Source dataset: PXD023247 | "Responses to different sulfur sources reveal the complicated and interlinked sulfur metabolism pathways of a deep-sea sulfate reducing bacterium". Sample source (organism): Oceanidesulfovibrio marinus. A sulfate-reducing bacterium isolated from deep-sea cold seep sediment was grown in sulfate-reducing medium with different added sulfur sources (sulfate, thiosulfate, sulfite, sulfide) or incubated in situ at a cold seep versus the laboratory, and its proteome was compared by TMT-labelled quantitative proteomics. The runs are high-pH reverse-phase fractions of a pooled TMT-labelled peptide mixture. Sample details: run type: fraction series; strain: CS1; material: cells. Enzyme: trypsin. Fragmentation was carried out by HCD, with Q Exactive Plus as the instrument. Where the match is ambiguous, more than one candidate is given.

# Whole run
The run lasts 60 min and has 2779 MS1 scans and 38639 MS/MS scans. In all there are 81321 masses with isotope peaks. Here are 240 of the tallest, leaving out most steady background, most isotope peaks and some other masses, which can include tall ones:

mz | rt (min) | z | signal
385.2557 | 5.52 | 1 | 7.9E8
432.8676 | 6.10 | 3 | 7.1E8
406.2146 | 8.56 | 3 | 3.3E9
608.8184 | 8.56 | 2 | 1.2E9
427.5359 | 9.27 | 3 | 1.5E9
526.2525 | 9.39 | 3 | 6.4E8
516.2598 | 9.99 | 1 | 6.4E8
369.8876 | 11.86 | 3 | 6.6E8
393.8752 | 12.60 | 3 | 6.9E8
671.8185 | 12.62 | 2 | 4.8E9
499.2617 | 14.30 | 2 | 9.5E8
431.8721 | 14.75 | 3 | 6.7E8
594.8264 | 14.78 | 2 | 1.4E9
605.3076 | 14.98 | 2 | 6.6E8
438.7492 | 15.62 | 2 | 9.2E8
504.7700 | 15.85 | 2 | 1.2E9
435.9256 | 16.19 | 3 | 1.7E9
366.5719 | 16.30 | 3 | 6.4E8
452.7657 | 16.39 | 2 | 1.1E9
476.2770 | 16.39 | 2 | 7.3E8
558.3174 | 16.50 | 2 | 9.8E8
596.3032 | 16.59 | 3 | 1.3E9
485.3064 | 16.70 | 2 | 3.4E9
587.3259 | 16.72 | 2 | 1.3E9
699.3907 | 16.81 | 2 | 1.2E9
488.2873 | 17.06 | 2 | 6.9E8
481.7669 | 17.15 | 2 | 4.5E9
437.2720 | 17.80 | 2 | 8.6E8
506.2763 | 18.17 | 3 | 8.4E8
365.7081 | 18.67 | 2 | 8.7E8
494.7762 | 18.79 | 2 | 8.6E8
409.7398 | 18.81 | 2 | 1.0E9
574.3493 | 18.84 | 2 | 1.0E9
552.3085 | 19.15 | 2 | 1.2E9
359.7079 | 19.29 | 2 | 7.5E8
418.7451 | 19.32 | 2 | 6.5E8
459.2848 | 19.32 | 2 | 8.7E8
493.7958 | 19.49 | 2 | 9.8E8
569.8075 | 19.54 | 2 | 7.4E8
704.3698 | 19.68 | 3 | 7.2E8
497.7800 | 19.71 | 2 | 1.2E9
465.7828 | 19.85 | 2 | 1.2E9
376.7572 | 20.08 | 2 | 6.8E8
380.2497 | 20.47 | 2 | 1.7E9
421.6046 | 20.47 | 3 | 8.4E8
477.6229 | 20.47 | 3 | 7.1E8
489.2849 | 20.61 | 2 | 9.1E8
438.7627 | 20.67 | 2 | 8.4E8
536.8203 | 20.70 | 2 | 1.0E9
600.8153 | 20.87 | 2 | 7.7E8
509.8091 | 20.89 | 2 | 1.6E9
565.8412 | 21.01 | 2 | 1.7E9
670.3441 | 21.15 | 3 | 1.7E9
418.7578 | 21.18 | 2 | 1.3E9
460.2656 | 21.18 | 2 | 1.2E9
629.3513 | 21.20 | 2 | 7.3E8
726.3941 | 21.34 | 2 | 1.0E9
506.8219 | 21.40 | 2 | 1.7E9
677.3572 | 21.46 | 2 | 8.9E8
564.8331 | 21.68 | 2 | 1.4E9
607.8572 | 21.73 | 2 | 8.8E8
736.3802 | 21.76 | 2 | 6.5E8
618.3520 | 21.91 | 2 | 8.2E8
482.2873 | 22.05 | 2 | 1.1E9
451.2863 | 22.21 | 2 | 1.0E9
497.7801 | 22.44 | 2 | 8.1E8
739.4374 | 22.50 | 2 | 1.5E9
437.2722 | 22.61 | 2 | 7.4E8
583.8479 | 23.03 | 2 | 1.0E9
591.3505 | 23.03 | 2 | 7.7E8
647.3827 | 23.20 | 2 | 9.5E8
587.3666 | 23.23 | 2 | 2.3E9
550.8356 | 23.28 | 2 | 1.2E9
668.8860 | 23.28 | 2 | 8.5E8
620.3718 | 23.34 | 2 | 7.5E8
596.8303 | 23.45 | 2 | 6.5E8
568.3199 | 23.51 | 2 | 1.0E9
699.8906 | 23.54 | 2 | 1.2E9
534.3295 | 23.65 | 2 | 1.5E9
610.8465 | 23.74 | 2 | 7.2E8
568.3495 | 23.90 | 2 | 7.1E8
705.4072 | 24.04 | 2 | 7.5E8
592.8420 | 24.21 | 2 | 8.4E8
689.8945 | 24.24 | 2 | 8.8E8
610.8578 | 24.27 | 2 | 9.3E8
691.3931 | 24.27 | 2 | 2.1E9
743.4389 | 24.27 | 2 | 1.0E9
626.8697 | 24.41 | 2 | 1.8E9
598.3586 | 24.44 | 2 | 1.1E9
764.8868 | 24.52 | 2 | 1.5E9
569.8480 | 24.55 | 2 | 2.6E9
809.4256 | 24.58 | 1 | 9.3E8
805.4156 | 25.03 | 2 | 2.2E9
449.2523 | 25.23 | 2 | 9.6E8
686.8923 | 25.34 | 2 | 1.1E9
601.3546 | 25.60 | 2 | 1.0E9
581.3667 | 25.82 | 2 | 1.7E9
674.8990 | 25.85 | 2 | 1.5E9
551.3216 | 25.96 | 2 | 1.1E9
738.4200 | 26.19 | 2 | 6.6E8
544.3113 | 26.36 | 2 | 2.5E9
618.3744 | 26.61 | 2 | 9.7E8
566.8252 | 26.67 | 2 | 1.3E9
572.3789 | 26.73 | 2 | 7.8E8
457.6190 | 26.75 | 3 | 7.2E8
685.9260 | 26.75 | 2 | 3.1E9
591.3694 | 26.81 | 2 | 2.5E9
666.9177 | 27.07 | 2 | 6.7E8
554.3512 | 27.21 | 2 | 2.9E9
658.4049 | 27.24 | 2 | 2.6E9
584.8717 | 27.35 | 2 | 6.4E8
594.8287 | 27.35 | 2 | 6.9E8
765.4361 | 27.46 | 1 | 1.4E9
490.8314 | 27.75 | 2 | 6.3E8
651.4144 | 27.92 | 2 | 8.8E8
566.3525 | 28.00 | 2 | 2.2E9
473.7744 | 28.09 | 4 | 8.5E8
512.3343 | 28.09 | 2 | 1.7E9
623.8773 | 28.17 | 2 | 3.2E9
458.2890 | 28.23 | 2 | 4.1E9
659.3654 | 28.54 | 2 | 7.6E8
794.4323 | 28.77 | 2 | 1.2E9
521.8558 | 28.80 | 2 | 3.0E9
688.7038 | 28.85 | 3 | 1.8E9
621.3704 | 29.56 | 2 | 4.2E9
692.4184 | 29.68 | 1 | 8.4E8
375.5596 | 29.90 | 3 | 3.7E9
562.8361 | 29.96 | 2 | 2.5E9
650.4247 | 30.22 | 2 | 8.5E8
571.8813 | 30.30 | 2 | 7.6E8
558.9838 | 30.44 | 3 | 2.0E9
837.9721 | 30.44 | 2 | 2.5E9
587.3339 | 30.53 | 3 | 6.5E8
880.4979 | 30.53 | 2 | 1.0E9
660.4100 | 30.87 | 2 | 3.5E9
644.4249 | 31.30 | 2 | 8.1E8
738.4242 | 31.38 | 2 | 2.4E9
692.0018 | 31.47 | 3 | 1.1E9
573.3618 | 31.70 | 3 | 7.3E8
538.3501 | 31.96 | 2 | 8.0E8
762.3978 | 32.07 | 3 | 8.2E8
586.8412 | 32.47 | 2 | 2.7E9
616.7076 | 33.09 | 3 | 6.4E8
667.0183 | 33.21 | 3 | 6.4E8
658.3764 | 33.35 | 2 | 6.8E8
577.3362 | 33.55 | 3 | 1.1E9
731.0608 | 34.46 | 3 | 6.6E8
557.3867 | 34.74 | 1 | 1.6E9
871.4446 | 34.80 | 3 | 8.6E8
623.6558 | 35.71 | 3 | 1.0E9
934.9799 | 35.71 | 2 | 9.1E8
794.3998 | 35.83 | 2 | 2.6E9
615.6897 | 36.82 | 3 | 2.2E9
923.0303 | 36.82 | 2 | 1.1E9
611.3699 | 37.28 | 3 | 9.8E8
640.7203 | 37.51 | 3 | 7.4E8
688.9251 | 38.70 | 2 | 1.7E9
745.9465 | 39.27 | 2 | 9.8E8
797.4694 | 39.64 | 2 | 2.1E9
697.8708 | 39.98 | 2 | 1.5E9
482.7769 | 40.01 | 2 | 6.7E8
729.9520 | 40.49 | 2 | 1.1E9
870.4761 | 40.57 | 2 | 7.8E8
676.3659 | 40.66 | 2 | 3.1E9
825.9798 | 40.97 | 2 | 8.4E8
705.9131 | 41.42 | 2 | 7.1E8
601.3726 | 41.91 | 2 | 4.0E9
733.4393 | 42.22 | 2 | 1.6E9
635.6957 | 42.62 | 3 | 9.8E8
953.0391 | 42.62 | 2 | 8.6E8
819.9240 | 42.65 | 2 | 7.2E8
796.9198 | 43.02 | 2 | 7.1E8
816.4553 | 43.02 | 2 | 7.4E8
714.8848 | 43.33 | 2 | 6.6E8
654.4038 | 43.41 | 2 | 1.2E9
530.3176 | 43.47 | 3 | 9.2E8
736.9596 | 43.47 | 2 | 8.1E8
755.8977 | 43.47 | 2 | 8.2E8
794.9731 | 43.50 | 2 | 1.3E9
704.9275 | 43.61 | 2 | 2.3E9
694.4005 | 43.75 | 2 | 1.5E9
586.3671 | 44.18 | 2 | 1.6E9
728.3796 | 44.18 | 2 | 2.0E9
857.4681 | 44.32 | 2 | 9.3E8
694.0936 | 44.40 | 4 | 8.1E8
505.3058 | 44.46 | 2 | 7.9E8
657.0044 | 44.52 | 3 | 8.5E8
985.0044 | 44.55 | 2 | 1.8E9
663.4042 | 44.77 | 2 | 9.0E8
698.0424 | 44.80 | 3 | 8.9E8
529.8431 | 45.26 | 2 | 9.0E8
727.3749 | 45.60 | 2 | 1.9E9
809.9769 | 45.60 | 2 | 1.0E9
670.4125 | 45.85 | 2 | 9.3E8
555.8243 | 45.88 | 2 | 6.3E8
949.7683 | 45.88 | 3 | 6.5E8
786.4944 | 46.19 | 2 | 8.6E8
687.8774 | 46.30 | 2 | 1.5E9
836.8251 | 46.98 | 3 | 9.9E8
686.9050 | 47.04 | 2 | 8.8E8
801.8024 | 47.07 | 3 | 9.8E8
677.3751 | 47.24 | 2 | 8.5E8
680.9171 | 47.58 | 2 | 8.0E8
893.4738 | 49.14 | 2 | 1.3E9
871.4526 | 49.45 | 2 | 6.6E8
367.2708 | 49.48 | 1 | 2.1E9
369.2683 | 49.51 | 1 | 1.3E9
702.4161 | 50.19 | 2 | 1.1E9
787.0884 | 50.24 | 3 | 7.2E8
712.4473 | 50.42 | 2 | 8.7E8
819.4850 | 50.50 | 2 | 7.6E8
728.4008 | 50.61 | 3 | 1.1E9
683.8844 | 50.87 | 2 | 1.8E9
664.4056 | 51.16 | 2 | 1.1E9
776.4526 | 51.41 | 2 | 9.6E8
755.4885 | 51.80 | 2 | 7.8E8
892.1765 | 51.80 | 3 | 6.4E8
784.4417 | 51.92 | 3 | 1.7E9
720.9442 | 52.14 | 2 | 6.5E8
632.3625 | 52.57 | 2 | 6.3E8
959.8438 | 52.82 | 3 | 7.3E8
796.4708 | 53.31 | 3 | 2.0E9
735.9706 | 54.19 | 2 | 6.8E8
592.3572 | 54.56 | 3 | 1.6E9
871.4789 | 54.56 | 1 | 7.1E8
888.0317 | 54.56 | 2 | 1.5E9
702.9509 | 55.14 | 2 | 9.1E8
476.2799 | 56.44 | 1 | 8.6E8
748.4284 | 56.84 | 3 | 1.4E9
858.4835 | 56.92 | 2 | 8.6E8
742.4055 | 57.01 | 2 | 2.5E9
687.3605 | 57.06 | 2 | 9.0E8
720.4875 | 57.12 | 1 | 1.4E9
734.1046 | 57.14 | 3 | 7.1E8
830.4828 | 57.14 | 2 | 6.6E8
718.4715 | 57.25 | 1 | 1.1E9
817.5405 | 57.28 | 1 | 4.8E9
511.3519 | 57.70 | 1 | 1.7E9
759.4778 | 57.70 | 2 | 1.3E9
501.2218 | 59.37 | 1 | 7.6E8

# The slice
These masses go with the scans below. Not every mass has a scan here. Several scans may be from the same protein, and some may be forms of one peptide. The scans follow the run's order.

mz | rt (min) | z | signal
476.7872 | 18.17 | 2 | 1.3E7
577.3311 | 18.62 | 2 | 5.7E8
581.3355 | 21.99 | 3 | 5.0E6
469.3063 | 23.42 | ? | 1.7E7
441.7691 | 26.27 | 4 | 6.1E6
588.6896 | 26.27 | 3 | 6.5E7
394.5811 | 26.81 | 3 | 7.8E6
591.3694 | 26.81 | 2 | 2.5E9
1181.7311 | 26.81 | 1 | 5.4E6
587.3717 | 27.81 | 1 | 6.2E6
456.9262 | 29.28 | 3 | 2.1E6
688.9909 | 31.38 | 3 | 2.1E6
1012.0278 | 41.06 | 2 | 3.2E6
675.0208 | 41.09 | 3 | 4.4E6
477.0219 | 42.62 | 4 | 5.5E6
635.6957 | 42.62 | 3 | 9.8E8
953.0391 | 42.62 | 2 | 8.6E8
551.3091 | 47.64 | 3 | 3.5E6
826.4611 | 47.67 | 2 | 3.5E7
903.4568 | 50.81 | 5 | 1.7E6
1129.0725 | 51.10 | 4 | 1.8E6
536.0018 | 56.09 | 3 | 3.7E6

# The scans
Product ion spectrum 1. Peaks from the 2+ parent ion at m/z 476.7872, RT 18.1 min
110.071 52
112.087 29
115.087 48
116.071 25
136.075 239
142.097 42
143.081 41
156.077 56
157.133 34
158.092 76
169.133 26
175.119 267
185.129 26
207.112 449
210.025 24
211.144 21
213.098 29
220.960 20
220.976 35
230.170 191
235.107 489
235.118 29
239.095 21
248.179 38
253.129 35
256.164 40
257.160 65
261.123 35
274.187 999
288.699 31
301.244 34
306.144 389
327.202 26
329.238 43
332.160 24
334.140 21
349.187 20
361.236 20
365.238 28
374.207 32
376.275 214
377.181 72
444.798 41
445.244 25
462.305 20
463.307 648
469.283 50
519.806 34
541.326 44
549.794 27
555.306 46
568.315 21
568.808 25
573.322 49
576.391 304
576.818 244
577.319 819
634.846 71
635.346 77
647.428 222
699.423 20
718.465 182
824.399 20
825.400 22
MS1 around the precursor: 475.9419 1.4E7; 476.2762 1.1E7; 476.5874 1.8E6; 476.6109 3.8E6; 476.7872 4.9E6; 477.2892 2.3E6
Annotated peaks: 376.275: y_1; 463.307: y_2; 576.391: y_3; 647.428: y_4; 718.465: y_5; 235.107: b_2; 306.144: b_3; 377.181: b_4; 207.112: a_2; 349.187: a_4; 115.087: internal-AA-CO; 143.081: internal-AA; 157.133: internal-AL-CO; 185.129: internal-AL; 256.164: internal-AAL; 136.075: imm(Y); 230.170: intact tag
Rank 1: AYAALSK(+229.16) (very strong, 98%)
Source protein: Dinitrogenase iron-molybdenum cofactor biosynthesis protein (DQK91_17270, A0A6P1ZC03)

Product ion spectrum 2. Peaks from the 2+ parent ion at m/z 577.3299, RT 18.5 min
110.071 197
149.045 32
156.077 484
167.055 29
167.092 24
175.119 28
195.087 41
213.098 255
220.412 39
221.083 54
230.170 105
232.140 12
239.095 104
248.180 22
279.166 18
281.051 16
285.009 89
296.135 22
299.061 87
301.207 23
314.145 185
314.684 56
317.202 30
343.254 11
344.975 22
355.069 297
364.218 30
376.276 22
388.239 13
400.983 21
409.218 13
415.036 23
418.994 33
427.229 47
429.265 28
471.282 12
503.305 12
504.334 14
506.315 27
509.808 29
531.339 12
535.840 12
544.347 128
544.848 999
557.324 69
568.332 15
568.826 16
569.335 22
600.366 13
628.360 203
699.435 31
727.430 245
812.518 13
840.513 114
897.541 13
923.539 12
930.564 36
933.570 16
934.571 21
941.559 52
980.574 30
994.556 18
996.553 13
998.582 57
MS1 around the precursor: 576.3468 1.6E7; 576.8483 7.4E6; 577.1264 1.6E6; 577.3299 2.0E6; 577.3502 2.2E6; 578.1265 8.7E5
Annotated peaks: 156.077: y_1; 213.098: y_2; 314.145: y_3; 427.229: y_4; 301.207: b_1; 429.265: b_3; 557.324: b_4; 628.360: b_5; 727.430: b_6; 840.513: b_7; 941.559: b_8; 998.582: b_9; 195.087: y_2-H2O; 296.135: y_3-H2O; 409.218: y_4-H2O; 980.574: b_9-H2O; 600.366: a_5; 699.435: a_6; 812.518: a_7; 110.071: imm(H); 230.170: intact tag
Rank 1: (+229.16)-AGAQAVITGH (very strong, 99%)
Source protein: Dinitrogenase iron-molybdenum cofactor biosynthesis protein (DQK91_17270, A0A6P1ZC03)

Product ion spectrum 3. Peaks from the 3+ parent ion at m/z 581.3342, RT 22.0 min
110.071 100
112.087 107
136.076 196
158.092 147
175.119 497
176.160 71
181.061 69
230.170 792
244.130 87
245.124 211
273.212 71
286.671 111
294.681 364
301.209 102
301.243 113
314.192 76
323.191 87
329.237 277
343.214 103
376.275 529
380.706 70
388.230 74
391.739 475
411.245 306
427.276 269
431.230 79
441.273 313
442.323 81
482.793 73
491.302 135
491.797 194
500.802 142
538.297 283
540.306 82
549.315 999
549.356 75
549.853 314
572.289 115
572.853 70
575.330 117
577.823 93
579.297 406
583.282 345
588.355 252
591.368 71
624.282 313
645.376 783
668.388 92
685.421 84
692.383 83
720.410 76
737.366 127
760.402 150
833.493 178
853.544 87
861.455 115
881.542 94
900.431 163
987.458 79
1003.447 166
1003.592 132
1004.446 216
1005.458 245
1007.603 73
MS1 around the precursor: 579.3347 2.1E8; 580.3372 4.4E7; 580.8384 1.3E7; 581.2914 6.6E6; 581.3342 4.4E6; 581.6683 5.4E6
Annotated peaks: 376.275: y_1; 491.302: y_2; 588.355: y_3; 294.681: y_3++; 645.376: y_4; 323.191: y_4++; 760.402: y_5; 380.706: y_5++; 861.455: y_6; 431.230: y_6++; 286.671: b_3++; 685.421: b_4; 343.214: b_4++; 391.739: b_5++; 881.542: b_6; 441.273: b_6++; 491.797: b_7++; 549.315: b_8++; 577.823: b_9++; 668.388: b_4-NH3; 482.793: b_7-H2O++; 540.306: b_8-H2O++; 853.544: a_6; 575.330: precursor-H2O+++; 112.087: imm(R-NH3); 230.170: intact tag
Rank 1: (+229.16)-RGELPVTN(+0.98)GPDK(+229.16) (very strong, 99%)
Source protein: Dinitrogenase iron-molybdenum cofactor biosynthesis protein (DQK91_17270, A0A6P1ZC03)

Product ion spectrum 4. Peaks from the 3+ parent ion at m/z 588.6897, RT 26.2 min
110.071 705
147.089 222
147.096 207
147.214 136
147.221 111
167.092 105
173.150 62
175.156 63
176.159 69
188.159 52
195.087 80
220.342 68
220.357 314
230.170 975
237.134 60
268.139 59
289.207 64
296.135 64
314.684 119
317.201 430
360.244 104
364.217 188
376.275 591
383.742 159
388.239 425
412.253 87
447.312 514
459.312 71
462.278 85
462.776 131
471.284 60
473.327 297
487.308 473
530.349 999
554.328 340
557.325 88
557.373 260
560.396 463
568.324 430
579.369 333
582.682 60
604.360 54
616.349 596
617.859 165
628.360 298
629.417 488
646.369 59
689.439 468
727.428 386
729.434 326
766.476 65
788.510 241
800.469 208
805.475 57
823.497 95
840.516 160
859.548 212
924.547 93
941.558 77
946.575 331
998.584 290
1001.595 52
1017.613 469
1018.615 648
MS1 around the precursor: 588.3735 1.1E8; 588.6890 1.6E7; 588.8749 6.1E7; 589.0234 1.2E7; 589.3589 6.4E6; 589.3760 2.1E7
Against scan 2, this peptide measures about 610.40 Da heavier. Shared peaks include scan 2's b_4, b_5, b_6, b_7, b_8 and b_9. Shifted by that mass: that scan's y_1 to 766.476 (y_5 here), y_2 to 823.497 (y_6 here), y_3 to 924.547 (y_7 here).
Annotated peaks: 376.275: y_1; 473.327: y_2; 530.349: y_3; 629.417: y_4; 766.476: y_5; 383.742: y_5++; 823.497: y_6; 412.253: y_6++; 924.547: y_7; 462.776: y_7++; 557.325: b_4; 628.360: b_5; 727.428: b_6; 840.516: b_7; 941.558: b_8; 998.584: b_9; 568.324: b_10++; 617.859: b_11++; 646.369: b_12++; 582.682: precursor-H2O+++; 296.135: internal-TGH; 110.071: imm(H); 230.170: intact tag
Rank 1: (+229.16)-AGAQAVITGHVGPK(+229.16) (very strong, 99%)
Source protein: Dinitrogenase iron-molybdenum cofactor biosynthesis protein (DQK91_17270, A0A6P1ZC03)
Likely interfering peptide: (+229.16)-SAVELAK(+229.16), 2+, precursor 588.37. Ions: 388.239: b_2; 447.312: y_2; 487.308: b_3; 560.396: y_3; 616.349: b_4; 689.439: y_4; 729.434: b_5; 788.510: y_5; 800.469: b_6; 859.548: y_6

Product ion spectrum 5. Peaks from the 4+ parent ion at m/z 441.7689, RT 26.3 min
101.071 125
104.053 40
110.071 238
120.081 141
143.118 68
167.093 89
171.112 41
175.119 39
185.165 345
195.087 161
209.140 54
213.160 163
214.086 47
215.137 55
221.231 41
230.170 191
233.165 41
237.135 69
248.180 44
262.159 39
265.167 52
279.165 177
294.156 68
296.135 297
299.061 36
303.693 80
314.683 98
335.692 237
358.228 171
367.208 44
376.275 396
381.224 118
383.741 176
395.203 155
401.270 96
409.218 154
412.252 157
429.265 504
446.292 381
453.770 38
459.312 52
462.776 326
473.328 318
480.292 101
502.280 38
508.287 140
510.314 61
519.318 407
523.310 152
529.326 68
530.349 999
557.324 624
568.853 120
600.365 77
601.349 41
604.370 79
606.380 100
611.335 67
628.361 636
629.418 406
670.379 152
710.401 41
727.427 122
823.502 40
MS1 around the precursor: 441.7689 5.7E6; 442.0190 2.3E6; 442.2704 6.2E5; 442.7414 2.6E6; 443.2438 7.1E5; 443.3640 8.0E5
The same neutral mass as scan 4, at another charge and at about the same time. Recurring here: that scan's y_1, y_2, y_3, y_4, y_5++, y_6, y_6++ and y_7++.
Annotated peaks: 376.275: y_1; 473.328: y_2; 530.349: y_3; 629.418: y_4; 383.741: y_5++; 823.502: y_6; 412.252: y_6++; 462.776: y_7++; 519.318: y_8++; 568.853: y_9++; 604.370: y_10++; 358.228: b_2; 429.265: b_3; 557.324: b_4; 628.361: b_5; 727.427: b_6; 453.770: y_7-H2O++; 510.314: y_8-H2O++; 611.335: b_5-NH3; 710.401: b_6-NH3; 401.270: a_3; 529.326: a_4; 600.365: a_5; 143.118: internal-AV-CO; 167.093: internal-GH-CO; 171.112: internal-AV; 185.165: internal-VI-CO; 195.087: internal-GH; 209.140: internal-HV-CO; 213.160: internal-VI; 215.137: internal-IT; 237.135: internal-HV; 294.156: internal-GHV; 296.135: internal-TGH; 395.203: internal-TGHV; 409.218: internal-ITGH; 101.071: imm(Q); 110.071: imm(H); 230.170: intact tag
Rank 1: (+229.16)-AGAQAVITGHVGPK(+229.16) (very strong, 99%)
Source protein: Dinitrogenase iron-molybdenum cofactor biosynthesis protein (DQK91_17270, A0A6P1ZC03)

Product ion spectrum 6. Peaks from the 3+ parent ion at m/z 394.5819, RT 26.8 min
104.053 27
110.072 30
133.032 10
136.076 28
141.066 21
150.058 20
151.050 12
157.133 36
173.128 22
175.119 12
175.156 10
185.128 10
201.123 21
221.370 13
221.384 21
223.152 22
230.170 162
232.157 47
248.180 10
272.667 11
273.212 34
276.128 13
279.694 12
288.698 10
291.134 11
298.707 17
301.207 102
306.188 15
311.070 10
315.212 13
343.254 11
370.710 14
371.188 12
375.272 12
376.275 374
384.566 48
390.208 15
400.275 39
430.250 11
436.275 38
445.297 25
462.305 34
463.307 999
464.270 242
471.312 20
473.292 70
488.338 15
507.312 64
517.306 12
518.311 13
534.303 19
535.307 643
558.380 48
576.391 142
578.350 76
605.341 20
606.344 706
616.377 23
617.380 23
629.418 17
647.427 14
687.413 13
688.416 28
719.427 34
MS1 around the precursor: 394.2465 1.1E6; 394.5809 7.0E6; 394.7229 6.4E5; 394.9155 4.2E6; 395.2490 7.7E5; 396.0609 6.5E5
Relative to scan 1, this peptide measures about 229.16 Da heavier. The peaks in common include scan 1's y_1, y_2, y_3 and y_4. Shifted by that mass: scan 1's b_2 to 464.270, b_3 to 535.307, b_4 to 606.344.
Annotated peaks: 376.275: y_1; 463.307: y_2; 232.157: y_2++; 576.391: y_3; 288.698: y_3++; 647.427: y_4; 301.207: b_1; 464.270: b_2; 535.307: b_3; 606.344: b_4; 719.427: b_5; 445.297: y_2-H2O; 223.152: y_2-H2O++; 558.380: y_3-H2O; 279.694: y_3-H2O++; 629.418: y_4-H2O; 315.212: y_4-H2O++; 273.212: a_1; 436.275: a_2; 507.312: a_3; 578.350: a_4; 157.133: internal-AL-CO; 173.128: internal-LS-CO; 185.128: internal-AL; 201.123: internal-LS; 136.076: imm(Y); 230.170: intact tag
Rank 1: (+229.16)-AYAALSK(+229.16) (very strong, 99%)
Source protein: Dinitrogenase iron-molybdenum cofactor biosynthesis protein (DQK91_17270, A0A6P1ZC03)

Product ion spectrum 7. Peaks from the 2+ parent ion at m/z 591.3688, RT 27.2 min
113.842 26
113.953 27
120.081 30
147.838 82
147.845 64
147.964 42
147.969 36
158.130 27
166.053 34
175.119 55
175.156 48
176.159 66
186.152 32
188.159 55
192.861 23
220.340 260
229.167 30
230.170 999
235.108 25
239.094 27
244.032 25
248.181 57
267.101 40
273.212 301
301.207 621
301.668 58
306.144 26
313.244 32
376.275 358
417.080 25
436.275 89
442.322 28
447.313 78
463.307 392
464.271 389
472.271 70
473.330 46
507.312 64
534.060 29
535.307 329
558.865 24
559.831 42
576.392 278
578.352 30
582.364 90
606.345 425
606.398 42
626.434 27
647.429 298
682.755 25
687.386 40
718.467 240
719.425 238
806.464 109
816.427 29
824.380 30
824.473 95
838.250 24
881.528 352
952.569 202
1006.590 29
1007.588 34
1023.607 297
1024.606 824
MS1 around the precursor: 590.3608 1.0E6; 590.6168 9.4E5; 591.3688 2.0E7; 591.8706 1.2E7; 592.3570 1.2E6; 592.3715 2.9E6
Same neutral mass as scan 6, in a different charge state and at about the same time. The peaks in common include that scan's b_2, b_3, b_4, b_5, y_1, y_2, y_3 and y_4.
Annotated peaks: 376.275: y_1; 463.307: y_2; 576.392: y_3; 647.429: y_4; 718.467: y_5; 881.528: y_6; 301.207: b_1; 464.271: b_2; 535.307: b_3; 606.345: b_4; 719.425: b_5; 806.464: b_6; 273.212: a_1; 436.275: a_2; 507.312: a_3; 578.352: a_4; 582.364: precursor-H2O++; 235.108: internal-YA; 306.144: internal-YAA; 230.170: intact tag
Rank 1: (+229.16)-AYAALSK(+229.16) (very strong, 99%)
Source protein: Dinitrogenase iron-molybdenum cofactor biosynthesis protein (DQK91_17270, A0A6P1ZC03)

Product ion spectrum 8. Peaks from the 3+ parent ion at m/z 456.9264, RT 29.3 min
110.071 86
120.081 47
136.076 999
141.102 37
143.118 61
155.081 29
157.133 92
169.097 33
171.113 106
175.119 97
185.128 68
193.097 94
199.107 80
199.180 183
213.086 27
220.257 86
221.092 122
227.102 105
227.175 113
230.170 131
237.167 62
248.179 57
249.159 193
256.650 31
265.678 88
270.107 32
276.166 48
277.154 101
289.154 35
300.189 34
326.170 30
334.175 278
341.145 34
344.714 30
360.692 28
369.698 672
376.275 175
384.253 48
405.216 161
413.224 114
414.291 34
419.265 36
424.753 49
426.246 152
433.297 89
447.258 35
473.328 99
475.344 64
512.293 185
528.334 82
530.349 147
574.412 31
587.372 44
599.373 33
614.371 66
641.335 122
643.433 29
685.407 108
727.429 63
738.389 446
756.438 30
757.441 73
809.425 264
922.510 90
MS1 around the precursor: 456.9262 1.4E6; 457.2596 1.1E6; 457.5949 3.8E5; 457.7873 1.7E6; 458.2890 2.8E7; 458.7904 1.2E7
Annotated peaks: 175.119: y_1; 276.166: y_2; 413.224: y_3; 512.293: y_4; 256.650: y_4++; 641.335: y_5; 738.389: y_6; 369.698: y_6++; 809.425: y_7; 405.216: y_7++; 922.510: y_8; 171.113: b_2; 334.175: b_3; 447.258: b_4; 360.692: y_6-H2O++; 143.118: a_2; 419.265: a_4; 141.102: internal-AP-CO; 157.133: internal-IA-CO; 169.097: internal-AP; 185.128: internal-IA; 193.097: internal-GY-CO; 199.107: internal-PE-CO; 199.180: internal-LI-CO; 221.092: internal-GY; 227.102: internal-PE; 227.175: internal-LI; 249.159: internal-YL-CO; 277.154: internal-YL; 326.170: internal-PEV; 110.071: imm(H); 136.076: imm(Y)
Rank 1: LGYLIAPEVHTR (very strong, 99%)
Source protein: Aminotransferase (E8L03_06035, A0ABX6NFI9)

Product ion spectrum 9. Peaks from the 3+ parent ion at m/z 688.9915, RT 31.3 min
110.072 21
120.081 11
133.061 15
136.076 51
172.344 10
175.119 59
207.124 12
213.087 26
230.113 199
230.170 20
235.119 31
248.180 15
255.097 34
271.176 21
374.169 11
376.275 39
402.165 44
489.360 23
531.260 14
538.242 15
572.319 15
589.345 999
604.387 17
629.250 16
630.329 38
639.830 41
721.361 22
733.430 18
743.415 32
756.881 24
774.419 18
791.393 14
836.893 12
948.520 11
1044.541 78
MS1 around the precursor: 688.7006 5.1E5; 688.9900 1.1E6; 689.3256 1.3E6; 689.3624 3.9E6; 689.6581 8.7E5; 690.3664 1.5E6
Annotated peaks: 133.061: y_1; 230.113: y_2; 531.260: b_3; 630.329: b_4; 743.415: b_5; 1044.541: b_8; 639.830: b_10++; 721.361: b_11++; 756.881: b_12++; 836.893: b_13++; 213.087: y_2-NH3; 629.250: internal-PHYAC(+57.02); 110.072: imm(H); 136.076: imm(Y); 230.170: intact tag
Rank 1: (+229.16)-GDEVIVSDPHYAC(+57.02)YPN (very strong, 99%)
Source protein: Aminotransferase (E8L03_06035, A0ABX6NFI9)

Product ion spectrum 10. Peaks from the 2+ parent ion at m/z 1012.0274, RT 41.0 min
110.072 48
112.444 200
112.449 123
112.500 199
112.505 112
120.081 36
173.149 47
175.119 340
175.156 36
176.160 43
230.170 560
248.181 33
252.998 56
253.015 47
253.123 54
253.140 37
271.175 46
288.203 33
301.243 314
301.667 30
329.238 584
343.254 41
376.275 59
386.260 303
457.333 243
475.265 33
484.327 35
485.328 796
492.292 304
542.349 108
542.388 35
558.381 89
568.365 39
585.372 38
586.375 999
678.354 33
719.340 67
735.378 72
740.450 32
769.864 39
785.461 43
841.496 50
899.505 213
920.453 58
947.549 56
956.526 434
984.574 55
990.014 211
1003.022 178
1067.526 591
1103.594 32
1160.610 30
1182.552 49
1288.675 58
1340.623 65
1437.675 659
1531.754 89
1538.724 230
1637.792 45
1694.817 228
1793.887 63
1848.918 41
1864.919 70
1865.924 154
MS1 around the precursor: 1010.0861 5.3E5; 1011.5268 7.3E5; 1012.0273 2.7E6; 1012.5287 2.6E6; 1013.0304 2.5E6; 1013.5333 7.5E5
Annotated peaks: 175.119: y_1; 288.203: y_2; 492.292: y_4; 678.354: y_6; 735.378: y_7; 920.453: y_9; 1067.526: y_10; 1182.552: y_11; 1340.623: y_13; 1437.675: y_14; 719.340: y_14++; 1538.724: y_15; 769.864: y_15++; 1637.792: y_16; 1694.817: y_17; 329.238: b_1; 386.260: b_2; 485.328: b_3; 586.375: b_4; 740.450: b_6; 841.496: b_7; 956.526: b_8; 1103.594: b_9; 1160.610: b_10; 1288.675: b_11; 1531.754: b_14; 1848.918: b_17; 271.175: y_2-NH3; 475.265: y_4-NH3; 568.365: b_4-H2O; 301.243: a_1; 457.333: a_3; 558.381: a_4; 1003.022: precursor-H2O++; 120.081: imm(F); 230.170: intact tag
Rank 1: (+229.16)-VGVTPGTDFGQGGEGFIR (very strong, 99%)
Source protein: Aminotransferase (E8L03_06035, A0ABX6NFI9)

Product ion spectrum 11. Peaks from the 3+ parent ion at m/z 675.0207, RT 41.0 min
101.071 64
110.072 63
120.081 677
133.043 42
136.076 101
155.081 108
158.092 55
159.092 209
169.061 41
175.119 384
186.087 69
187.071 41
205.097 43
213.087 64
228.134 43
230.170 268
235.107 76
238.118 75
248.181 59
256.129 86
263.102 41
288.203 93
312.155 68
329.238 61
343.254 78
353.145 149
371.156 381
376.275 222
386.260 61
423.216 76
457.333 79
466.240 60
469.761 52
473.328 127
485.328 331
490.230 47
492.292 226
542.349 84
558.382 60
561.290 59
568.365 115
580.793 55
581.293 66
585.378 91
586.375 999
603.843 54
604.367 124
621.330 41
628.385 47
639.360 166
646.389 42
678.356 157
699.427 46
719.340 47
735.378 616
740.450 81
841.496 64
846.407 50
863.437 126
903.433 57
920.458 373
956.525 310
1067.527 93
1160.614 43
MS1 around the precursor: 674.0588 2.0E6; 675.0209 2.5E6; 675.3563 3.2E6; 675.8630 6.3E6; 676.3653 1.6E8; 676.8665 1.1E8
The same neutral mass as scan 10, at another charge and at about the same time. Shared peaks include scan 10's y_1, y_2, y_4, y_6, y_7, y_9, y_10 and y_14++.
Annotated peaks: 175.119: y_1; 288.203: y_2; 492.292: y_4; 621.330: y_5; 678.356: y_6; 735.378: y_7; 863.437: y_8; 920.458: y_9; 1067.527: y_10; 719.340: y_14++; 329.238: b_1; 386.260: b_2; 485.328: b_3; 586.375: b_4; 740.450: b_6; 841.496: b_7; 956.525: b_8; 1160.614: b_10; 158.092: y_1-NH3; 846.407: y_8-NH3; 423.216: y_8-H2O++; 903.433: y_9-NH3; 568.365: b_4-H2O; 457.333: a_3; 558.382: a_4; 155.081: internal-PG; 169.061: internal-GE-H2O; 186.087: internal-GQ; 187.071: internal-GE; 205.097: internal-FG; 235.107: internal-DF-CO; 238.118: internal-TPG-H2O; 256.129: internal-TPG; 263.102: internal-DF; 371.156: internal-PGTD; 101.071: imm(Q); 120.081: imm(F); 230.170: intact tag
Rank 1: (+229.16)-VGVTPGTDFGQGGEGFIR (very strong, 99%)
Source protein: Aminotransferase (E8L03_06035, A0ABX6NFI9)

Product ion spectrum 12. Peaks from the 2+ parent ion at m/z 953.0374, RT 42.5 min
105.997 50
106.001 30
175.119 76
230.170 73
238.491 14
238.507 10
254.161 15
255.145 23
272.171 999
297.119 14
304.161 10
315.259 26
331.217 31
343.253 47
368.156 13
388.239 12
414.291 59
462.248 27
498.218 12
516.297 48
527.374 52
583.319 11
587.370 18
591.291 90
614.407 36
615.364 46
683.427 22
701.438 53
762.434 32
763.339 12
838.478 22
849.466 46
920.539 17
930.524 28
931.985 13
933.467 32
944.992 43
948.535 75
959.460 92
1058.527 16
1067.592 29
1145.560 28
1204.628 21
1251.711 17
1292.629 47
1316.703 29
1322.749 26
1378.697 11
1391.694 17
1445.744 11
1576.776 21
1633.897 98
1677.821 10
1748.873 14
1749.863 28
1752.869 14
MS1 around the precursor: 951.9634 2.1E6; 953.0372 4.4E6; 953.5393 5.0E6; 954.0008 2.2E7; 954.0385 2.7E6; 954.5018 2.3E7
Annotated peaks: 175.119: y_1; 272.171: y_2; 583.319: y_5; 838.478: y_8; 1204.628: y_12; 1378.697: y_14; 343.253: b_1; 414.291: b_2; 527.374: b_3; 614.407: b_4; 701.438: b_5; 1067.592: b_9; 1251.711: b_11; 1322.749: b_12; 1633.897: b_15; 254.161: y_2-H2O; 255.145: y_2-NH3; 683.427: b_5-H2O; 315.259: a_1; 230.170: intact tag
Rank 1: (+229.16)-IAISSPGPDLAAPVDPR (very strong, 99%)
Source protein: Dinitrogenase iron-molybdenum cofactor biosynthesis protein (DQK91_17270, A0A6P1ZC03)
Likely interfering peptide: (+229.16)-TGQVFSVPVGDEVMGR, 2+, precursor 954.00. Ions: 388.239: b_2; 462.248: y_4; 516.297: b_3; 591.291: y_5; 615.364: b_4; 762.434: b_5; 763.339: y_7; 849.466: b_6; 948.535: b_7; 959.460: y_9; 1058.527: y_10; 1145.560: y_11; 1292.629: y_12; 1316.703: b_11; 1391.694: y_13; 1445.744: b_12; 1576.776: y_15

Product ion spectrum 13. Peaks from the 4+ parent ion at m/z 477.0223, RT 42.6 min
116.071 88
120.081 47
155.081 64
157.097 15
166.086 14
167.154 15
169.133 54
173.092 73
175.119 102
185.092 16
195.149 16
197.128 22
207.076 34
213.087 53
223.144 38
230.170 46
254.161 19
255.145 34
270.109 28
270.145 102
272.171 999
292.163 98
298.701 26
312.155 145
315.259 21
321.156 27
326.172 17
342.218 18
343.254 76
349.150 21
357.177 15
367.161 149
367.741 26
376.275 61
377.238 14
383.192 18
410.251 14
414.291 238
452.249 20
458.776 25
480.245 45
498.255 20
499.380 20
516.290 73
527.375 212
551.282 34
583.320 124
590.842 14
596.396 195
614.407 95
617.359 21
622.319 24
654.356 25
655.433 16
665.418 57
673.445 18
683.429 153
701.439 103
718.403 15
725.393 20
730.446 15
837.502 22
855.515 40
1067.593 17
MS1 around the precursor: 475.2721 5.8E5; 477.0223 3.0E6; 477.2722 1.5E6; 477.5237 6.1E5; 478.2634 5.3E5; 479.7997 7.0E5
Same neutral mass as scan 12, in a different charge state and at about the same time. Shared peaks include scan 12's b_2, b_3, b_4, b_5, b_9, y_1, y_2 and y_5.
Annotated peaks: 175.119: y_1; 272.171: y_2; 583.320: y_5; 292.163: y_5++; 654.356: y_6; 725.393: y_7; 343.254: b_1; 414.291: b_2; 527.375: b_3; 614.407: b_4; 701.439: b_5; 855.515: b_7; 1067.593: b_9; 254.161: y_2-H2O; 255.145: y_2-NH3; 596.396: b_4-H2O; 683.429: b_5-H2O; 837.502: b_7-H2O; 315.259: a_1; 499.380: a_3; 673.445: a_5; 155.081: internal-PG; 157.097: internal-SP-CO; 169.133: internal-PV-CO; 185.092: internal-SP; 197.128: internal-PV; 213.087: internal-PD; 270.109: internal-GPD; 312.155: internal-PVD; 326.172: internal-PDL; 367.161: internal-PGPD; 383.192: internal-GPDL; 480.245: internal-PGPDL; 551.282: internal-PGPDLA; 230.170: intact tag
Rank 1: (+229.16)-IAISSPGPDLAAPVDPR (very strong, 99%)
Source protein: Dinitrogenase iron-molybdenum cofactor biosynthesis protein (DQK91_17270, A0A6P1ZC03)

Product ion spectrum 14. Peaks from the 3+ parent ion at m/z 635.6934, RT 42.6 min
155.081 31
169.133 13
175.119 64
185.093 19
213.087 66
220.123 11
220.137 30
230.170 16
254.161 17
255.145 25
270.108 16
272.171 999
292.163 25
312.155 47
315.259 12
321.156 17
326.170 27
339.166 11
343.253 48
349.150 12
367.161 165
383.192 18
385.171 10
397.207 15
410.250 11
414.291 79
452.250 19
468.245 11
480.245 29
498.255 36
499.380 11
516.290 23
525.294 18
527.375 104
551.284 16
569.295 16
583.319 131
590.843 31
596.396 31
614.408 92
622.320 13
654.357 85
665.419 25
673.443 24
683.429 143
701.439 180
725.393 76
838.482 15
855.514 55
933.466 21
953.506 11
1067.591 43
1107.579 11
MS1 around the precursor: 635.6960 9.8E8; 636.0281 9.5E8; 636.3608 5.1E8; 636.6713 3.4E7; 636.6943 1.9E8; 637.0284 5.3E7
Same neutral mass as scan 13, at another charge and at about the same time. Recurring here: scan 13's b_7, b_9, y_1, y_2, y_5, y_5++, y_6 and y_7.
Annotated peaks: 175.119: y_1; 272.171: y_2; 583.319: y_5; 292.163: y_5++; 654.357: y_6; 725.393: y_7; 838.482: y_8; 953.506: y_9; 1107.579: y_11; 343.253: b_1; 414.291: b_2; 527.375: b_3; 614.408: b_4; 701.439: b_5; 855.514: b_7; 1067.591: b_9; 254.161: y_2-H2O; 255.145: y_2-NH3; 596.396: b_4-H2O; 683.429: b_5-H2O; 315.259: a_1; 499.380: a_3; 673.443: a_5; 155.081: internal-PG; 185.093: internal-SP; 213.087: internal-PD; 270.108: internal-GPD; 312.155: internal-PVD; 326.170: internal-PDL; 339.166: internal-SPGP; 367.161: internal-PGPD; 383.192: internal-GPDL; 397.207: internal-PDLA; 468.245: internal-PDLAA; 480.245: internal-PGPDL; 551.284: internal-PGPDLA; 230.170: intact tag
Rank 1: (+229.16)-IAISSPGPDLAAPVDPR (very strong, 99%)
Source protein: Dinitrogenase iron-molybdenum cofactor biosynthesis protein (DQK91_17270, A0A6P1ZC03)

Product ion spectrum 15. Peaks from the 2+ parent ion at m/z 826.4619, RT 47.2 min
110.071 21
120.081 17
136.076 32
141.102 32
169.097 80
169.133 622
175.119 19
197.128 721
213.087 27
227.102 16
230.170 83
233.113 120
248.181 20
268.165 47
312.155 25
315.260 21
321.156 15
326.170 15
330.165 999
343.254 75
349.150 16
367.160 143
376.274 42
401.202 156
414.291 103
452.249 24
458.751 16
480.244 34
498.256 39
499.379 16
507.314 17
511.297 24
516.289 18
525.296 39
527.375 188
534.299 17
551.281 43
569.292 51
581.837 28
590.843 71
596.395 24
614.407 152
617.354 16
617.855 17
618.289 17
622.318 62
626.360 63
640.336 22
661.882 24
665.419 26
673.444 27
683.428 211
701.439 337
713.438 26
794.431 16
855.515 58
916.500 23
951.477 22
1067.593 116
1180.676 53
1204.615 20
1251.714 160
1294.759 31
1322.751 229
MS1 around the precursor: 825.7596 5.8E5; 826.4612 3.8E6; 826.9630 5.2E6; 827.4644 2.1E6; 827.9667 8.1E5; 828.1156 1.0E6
Compared with scan 14, this peptide measures about 253.15 Da lighter. Recurring here: that scan's b_1, b_2, b_3, b_4, b_5, b_7 and b_9. Shifted by that mass: scan 14's y_5 to 330.165 (y_3 here), y_6 to 401.202 (y_4 here).
Annotated peaks: 233.113: y_2; 330.165: y_3; 401.202: y_4; 951.477: y_10; 343.254: b_1; 414.291: b_2; 527.375: b_3; 614.407: b_4; 701.439: b_5; 855.515: b_7; 1067.593: b_9; 1180.676: b_10; 1251.714: b_11; 1322.751: b_12; 312.155: y_3-H2O; 596.395: b_4-H2O; 683.428: b_5-H2O; 315.260: a_1; 499.379: a_3; 673.444: a_5; 1294.759: a_12; 141.102: internal-AP-CO; 169.097: internal-AP; 169.133: internal-PV-CO; 197.128: internal-PV; 213.087: internal-PD; 268.165: internal-APV; 326.170: internal-PDL; 367.160: internal-PGPD; 480.244: internal-PGPDL; 551.281: internal-PGPDLA; 230.170: intact tag
Rank 1: (+229.16)-IAISSPGPDLAAPVD (very strong, 99%)
Source protein: Dinitrogenase iron-molybdenum cofactor biosynthesis protein (DQK91_17270, A0A6P1ZC03)

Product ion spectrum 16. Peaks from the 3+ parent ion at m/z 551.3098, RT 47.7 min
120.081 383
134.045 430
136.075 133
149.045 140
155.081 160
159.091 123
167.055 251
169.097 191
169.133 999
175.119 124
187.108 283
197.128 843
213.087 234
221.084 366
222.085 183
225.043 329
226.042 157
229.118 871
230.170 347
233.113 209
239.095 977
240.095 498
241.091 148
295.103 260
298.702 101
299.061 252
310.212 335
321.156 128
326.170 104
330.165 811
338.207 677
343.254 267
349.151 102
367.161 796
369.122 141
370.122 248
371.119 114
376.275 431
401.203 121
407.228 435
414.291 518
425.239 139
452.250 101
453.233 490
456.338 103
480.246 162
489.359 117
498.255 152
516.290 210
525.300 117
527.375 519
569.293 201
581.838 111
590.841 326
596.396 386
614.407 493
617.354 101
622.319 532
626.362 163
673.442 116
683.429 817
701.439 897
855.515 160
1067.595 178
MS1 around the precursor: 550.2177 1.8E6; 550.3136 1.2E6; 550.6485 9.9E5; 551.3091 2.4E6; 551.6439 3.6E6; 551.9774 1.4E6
The same neutral mass as scan 15, at another charge. Recurring here: scan 15's b_3, b_4, b_5, b_7, b_9, y_2, y_3 and y_4.
Annotated peaks: 134.045: y_1; 233.113: y_2; 330.165: y_3; 401.203: y_4; 343.254: b_1; 414.291: b_2; 527.375: b_3; 614.407: b_4; 701.439: b_5; 855.515: b_7; 1067.595: b_9; 596.396: b_4-H2O; 683.429: b_5-H2O; 673.442: a_5; 326.170: internal-PDL; 367.161: internal-PGPD; 480.246: internal-PGPDL; 230.170: intact tag
Rank 1: (+229.16)-IAISSPGPDLAAPVD (very strong, 99%)
Source protein: Dinitrogenase iron-molybdenum cofactor biosynthesis protein (DQK91_17270, A0A6P1ZC03)

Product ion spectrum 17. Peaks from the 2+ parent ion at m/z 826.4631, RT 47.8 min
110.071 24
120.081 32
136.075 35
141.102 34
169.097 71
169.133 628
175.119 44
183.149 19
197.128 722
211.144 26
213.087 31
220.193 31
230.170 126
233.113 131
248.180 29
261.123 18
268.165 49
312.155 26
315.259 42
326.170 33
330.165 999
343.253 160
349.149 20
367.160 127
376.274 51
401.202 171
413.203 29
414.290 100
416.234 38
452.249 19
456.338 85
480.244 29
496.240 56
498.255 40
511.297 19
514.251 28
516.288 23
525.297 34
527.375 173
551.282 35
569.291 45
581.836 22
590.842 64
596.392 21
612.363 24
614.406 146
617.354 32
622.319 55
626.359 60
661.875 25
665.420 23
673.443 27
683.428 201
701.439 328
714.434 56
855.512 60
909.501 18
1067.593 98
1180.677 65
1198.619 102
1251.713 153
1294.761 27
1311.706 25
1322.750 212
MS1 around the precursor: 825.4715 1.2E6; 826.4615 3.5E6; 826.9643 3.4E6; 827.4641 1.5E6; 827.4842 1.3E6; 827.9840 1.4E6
Same precursor as scan 15. The peaks in common include that scan's b_7, b_9, b_10, b_11, b_12, y_2, y_3 and y_4.
Annotated peaks: 233.113: y_2; 330.165: y_3; 401.202: y_4; 343.253: b_1; 414.290: b_2; 527.375: b_3; 614.406: b_4; 701.439: b_5; 855.512: b_7; 1067.593: b_9; 1180.677: b_10; 1251.713: b_11; 1322.750: b_12; 312.155: y_3-H2O; 596.392: b_4-H2O; 683.428: b_5-H2O; 315.259: a_1; 673.443: a_5; 1294.761: a_12; 141.102: internal-AP-CO; 169.097: internal-AP; 169.133: internal-PV-CO; 197.128: internal-PV; 213.087: internal-PD; 268.165: internal-APV; 326.170: internal-PDL; 367.160: internal-PGPD; 480.244: internal-PGPDL; 551.282: internal-PGPDLA; 230.170: intact tag
Rank 1: (+229.16)-IAISSPGPDLAAPVD (very strong, 99%)
Source protein: Dinitrogenase iron-molybdenum cofactor biosynthesis protein (DQK91_17270, A0A6P1ZC03)

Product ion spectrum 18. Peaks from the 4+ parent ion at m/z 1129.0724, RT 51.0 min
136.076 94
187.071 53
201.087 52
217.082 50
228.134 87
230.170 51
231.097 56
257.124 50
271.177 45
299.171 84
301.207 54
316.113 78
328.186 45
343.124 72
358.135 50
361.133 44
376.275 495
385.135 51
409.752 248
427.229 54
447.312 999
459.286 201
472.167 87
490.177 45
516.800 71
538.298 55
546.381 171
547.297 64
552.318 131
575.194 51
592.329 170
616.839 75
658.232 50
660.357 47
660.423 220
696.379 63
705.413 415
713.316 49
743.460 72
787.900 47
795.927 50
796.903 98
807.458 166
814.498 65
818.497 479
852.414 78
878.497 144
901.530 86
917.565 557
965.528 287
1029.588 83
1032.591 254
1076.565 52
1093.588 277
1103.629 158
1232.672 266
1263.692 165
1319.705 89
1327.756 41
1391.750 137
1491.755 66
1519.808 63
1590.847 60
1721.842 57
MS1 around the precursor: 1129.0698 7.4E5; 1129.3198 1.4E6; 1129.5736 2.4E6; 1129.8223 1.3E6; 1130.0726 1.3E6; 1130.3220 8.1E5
Annotated peaks: 376.275: y_1; 447.312: y_2; 546.381: y_3; 660.423: y_4; 807.458: y_5; 878.497: y_6; 965.528: y_7; 1093.588: y_8; 547.297: y_8++; 1263.692: y_10; 1391.750: y_12; 696.379: y_12++; 1519.808: y_13; 1590.847: y_14; 795.927: y_14++; 301.207: b_1; 592.329: b_4; 705.413: b_5; 818.497: b_6; 917.565: b_7; 1032.591: b_8; 1103.629: b_9; 1232.672: b_10; 1319.705: b_11; 1491.755: b_13; 1721.842: b_15; 743.460: y_5-CH4SO; 814.498: y_6-CH4SO; 901.530: y_7-CH4SO; 1029.588: y_8-CH4SO; 1076.565: y_8-NH3; 1327.756: y_12-CH4SO; 187.071: internal-DA; 201.087: internal-AE; 217.082: internal-ES; 228.134: internal-NL; 231.097: internal-TE; 257.124: internal-AQG; 299.171: internal-NLA; 316.113: internal-DAE; 328.186: internal-LVD; 358.135: internal-NNE; 361.133: internal-SGDT; 427.229: internal-NLAQ; 136.076: imm(Y); 230.170: intact tag
Rank 1: (+229.16)-ASGFLLVDAESGDTEYVNNEQNLNLAQGAGIQSAM(+15.99)NVAK(+229.16) (very strong, 99%)
Source protein: Dinitrogenase iron-molybdenum cofactor biosynthesis protein (DQK91_17270, A0A6P1ZC03)

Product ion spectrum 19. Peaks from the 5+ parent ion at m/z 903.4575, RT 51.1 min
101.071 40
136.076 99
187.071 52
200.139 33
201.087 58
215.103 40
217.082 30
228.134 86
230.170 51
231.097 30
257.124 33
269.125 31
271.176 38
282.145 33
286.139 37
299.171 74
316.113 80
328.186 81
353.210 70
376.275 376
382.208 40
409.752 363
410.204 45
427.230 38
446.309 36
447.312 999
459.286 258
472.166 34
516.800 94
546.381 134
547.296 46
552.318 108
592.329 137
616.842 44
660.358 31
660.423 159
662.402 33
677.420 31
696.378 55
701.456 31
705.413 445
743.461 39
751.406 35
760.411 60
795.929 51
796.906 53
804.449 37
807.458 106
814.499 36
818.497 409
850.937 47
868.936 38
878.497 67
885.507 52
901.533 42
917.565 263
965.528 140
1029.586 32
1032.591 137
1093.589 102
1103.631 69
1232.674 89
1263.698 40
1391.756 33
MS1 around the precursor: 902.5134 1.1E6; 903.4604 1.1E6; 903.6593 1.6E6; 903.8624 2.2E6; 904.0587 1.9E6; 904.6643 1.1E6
Same neutral mass as scan 18, in a different charge state and at about the same time. The peaks in common include that scan's y_6, y_7, y_8, y_8++, y_10, y_12, y_12++ and y_14++.
Annotated peaks: 376.275: y_1; 447.312: y_2; 546.381: y_3; 660.423: y_4; 807.458: y_5; 878.497: y_6; 965.528: y_7; 1093.589: y_8; 547.296: y_8++; 1263.698: y_10; 1391.756: y_12; 696.378: y_12++; 760.411: y_13++; 795.929: y_14++; 592.329: b_4; 705.413: b_5; 818.497: b_6; 917.565: b_7; 1032.591: b_8; 1103.631: b_9; 1232.674: b_10; 743.461: y_5-CH4SO; 814.499: y_6-CH4SO; 901.533: y_7-CH4SO; 1029.586: y_8-CH4SO; 751.406: y_13-H2O++; 677.420: a_5; 187.071: internal-DA; 200.139: internal-NL-CO; 201.087: internal-AE; 215.103: internal-VD; 217.082: internal-ES; 228.134: internal-NL; 231.097: internal-TE; 257.124: internal-AQG; 286.139: internal-VDA; 299.171: internal-NLA; 316.113: internal-DAE; 328.186: internal-LVD; 427.230: internal-NLAQ; 101.071: imm(Q); 136.076: imm(Y); 230.170: intact tag
Rank 1: (+229.16)-ASGFLLVDAESGDTEYVNNEQNLNLAQGAGIQSAM(+15.99)NVAK(+229.16) (very strong, 99%)
Source protein: Dinitrogenase iron-molybdenum cofactor biosynthesis protein (DQK91_17270, A0A6P1ZC03)

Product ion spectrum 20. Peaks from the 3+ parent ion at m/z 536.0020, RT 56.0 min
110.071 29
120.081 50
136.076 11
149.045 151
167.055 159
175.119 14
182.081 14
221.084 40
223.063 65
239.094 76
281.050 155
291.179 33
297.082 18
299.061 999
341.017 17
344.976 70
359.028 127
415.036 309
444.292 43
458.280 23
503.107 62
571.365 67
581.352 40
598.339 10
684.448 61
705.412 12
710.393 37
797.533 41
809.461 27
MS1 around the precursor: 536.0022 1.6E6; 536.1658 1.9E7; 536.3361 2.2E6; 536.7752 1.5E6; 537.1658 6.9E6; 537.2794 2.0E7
Annotated peaks: 175.119: y_1; 444.292: y_4; 581.352: y_5; 291.179: y_5++; 710.393: y_6; 809.461: y_7; 571.365: b_3; 684.448: b_4; 797.533: b_5; 110.071: imm(H)
Rank 1: (+229.16)-ILDLLVEHGLVR (strong, 90%)
Source protein: Transcriptional repressor (DQK91_17465, A0A6P1ZGG3)

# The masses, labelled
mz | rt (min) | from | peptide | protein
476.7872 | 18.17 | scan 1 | AYAALSK(+229.16) | Dinitrogenase iron-molybdenum cofactor biosynthesis protein (A0A6P1ZC03)
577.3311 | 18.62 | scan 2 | (+229.16)-AGAQAVITGH | Dinitrogenase iron-molybdenum cofactor biosynthesis protein (A0A6P1ZC03)
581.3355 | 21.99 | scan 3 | (+229.16)-RGELPVTN(+0.98)GPDK(+229.16) | Dinitrogenase iron-molybdenum cofactor biosynthesis protein (A0A6P1ZC03)
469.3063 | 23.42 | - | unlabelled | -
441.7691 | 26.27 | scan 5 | (+229.16)-AGAQAVITGHVGPK(+229.16) | Dinitrogenase iron-molybdenum cofactor biosynthesis protein (A0A6P1ZC03)
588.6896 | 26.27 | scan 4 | (+229.16)-AGAQAVITGHVGPK(+229.16) | Dinitrogenase iron-molybdenum cofactor biosynthesis protein (A0A6P1ZC03)
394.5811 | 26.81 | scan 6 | (+229.16)-AYAALSK(+229.16) | Dinitrogenase iron-molybdenum cofactor biosynthesis protein (A0A6P1ZC03)
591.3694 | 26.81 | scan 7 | (+229.16)-AYAALSK(+229.16) | Dinitrogenase iron-molybdenum cofactor biosynthesis protein (A0A6P1ZC03)
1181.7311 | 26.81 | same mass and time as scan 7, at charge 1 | (+229.16)-AYAALSK(+229.16) | Dinitrogenase iron-molybdenum cofactor biosynthesis protein (A0A6P1ZC03)
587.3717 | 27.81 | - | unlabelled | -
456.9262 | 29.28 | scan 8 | LGYLIAPEVHTR | Aminotransferase (A0ABX6NFI9)
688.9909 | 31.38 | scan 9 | (+229.16)-GDEVIVSDPHYAC(+57.02)YPN | Aminotransferase (A0ABX6NFI9)
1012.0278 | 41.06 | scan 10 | (+229.16)-VGVTPGTDFGQGGEGFIR | Aminotransferase (A0ABX6NFI9)
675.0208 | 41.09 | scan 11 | (+229.16)-VGVTPGTDFGQGGEGFIR | Aminotransferase (A0ABX6NFI9)
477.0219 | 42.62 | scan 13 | (+229.16)-IAISSPGPDLAAPVDPR | Dinitrogenase iron-molybdenum cofactor biosynthesis protein (A0A6P1ZC03)
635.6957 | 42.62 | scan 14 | (+229.16)-IAISSPGPDLAAPVDPR | Dinitrogenase iron-molybdenum cofactor biosynthesis protein (A0A6P1ZC03)
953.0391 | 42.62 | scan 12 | (+229.16)-IAISSPGPDLAAPVDPR | Dinitrogenase iron-molybdenum cofactor biosynthesis protein (A0A6P1ZC03)
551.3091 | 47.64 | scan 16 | (+229.16)-IAISSPGPDLAAPVD | Dinitrogenase iron-molybdenum cofactor biosynthesis protein (A0A6P1ZC03)
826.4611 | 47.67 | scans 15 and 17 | (+229.16)-IAISSPGPDLAAPVD | Dinitrogenase iron-molybdenum cofactor biosynthesis protein (A0A6P1ZC03)
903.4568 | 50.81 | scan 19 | (+229.16)-ASGFLLVDAESGDTEYVNNEQNLNLAQGAGIQSAM(+15.99)NVAK(+229.16) | Dinitrogenase iron-molybdenum cofactor biosynthesis protein (A0A6P1ZC03)
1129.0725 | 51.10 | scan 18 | (+229.16)-ASGFLLVDAESGDTEYVNNEQNLNLAQGAGIQSAM(+15.99)NVAK(+229.16) | Dinitrogenase iron-molybdenum cofactor biosynthesis protein (A0A6P1ZC03)
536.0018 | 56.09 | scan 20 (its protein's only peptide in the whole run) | (+229.16)-ILDLLVEHGLVR | Transcriptional repressor (A0A6P1ZGG3) (rests on one peptide)

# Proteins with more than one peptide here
- Scans 1, 2, 3, 4, 5, 6, 7, 12, 13, 14, 15, 16, 17, 18 and 19: 7 peptides of Dinitrogenase iron-molybdenum cofactor biosynthesis protein (DQK91_17270, A0A6P1ZC03). These scans cover residues 3-19, 23-82 and 104-115 of its 119 residues.
- Scans 8, 9, 10 and 11: 3 peptides of Aminotransferase (E8L03_06035, A0ABX6NFI9). These scans cover residues 117-132, 241-252 and 343-360 of its 386 residues.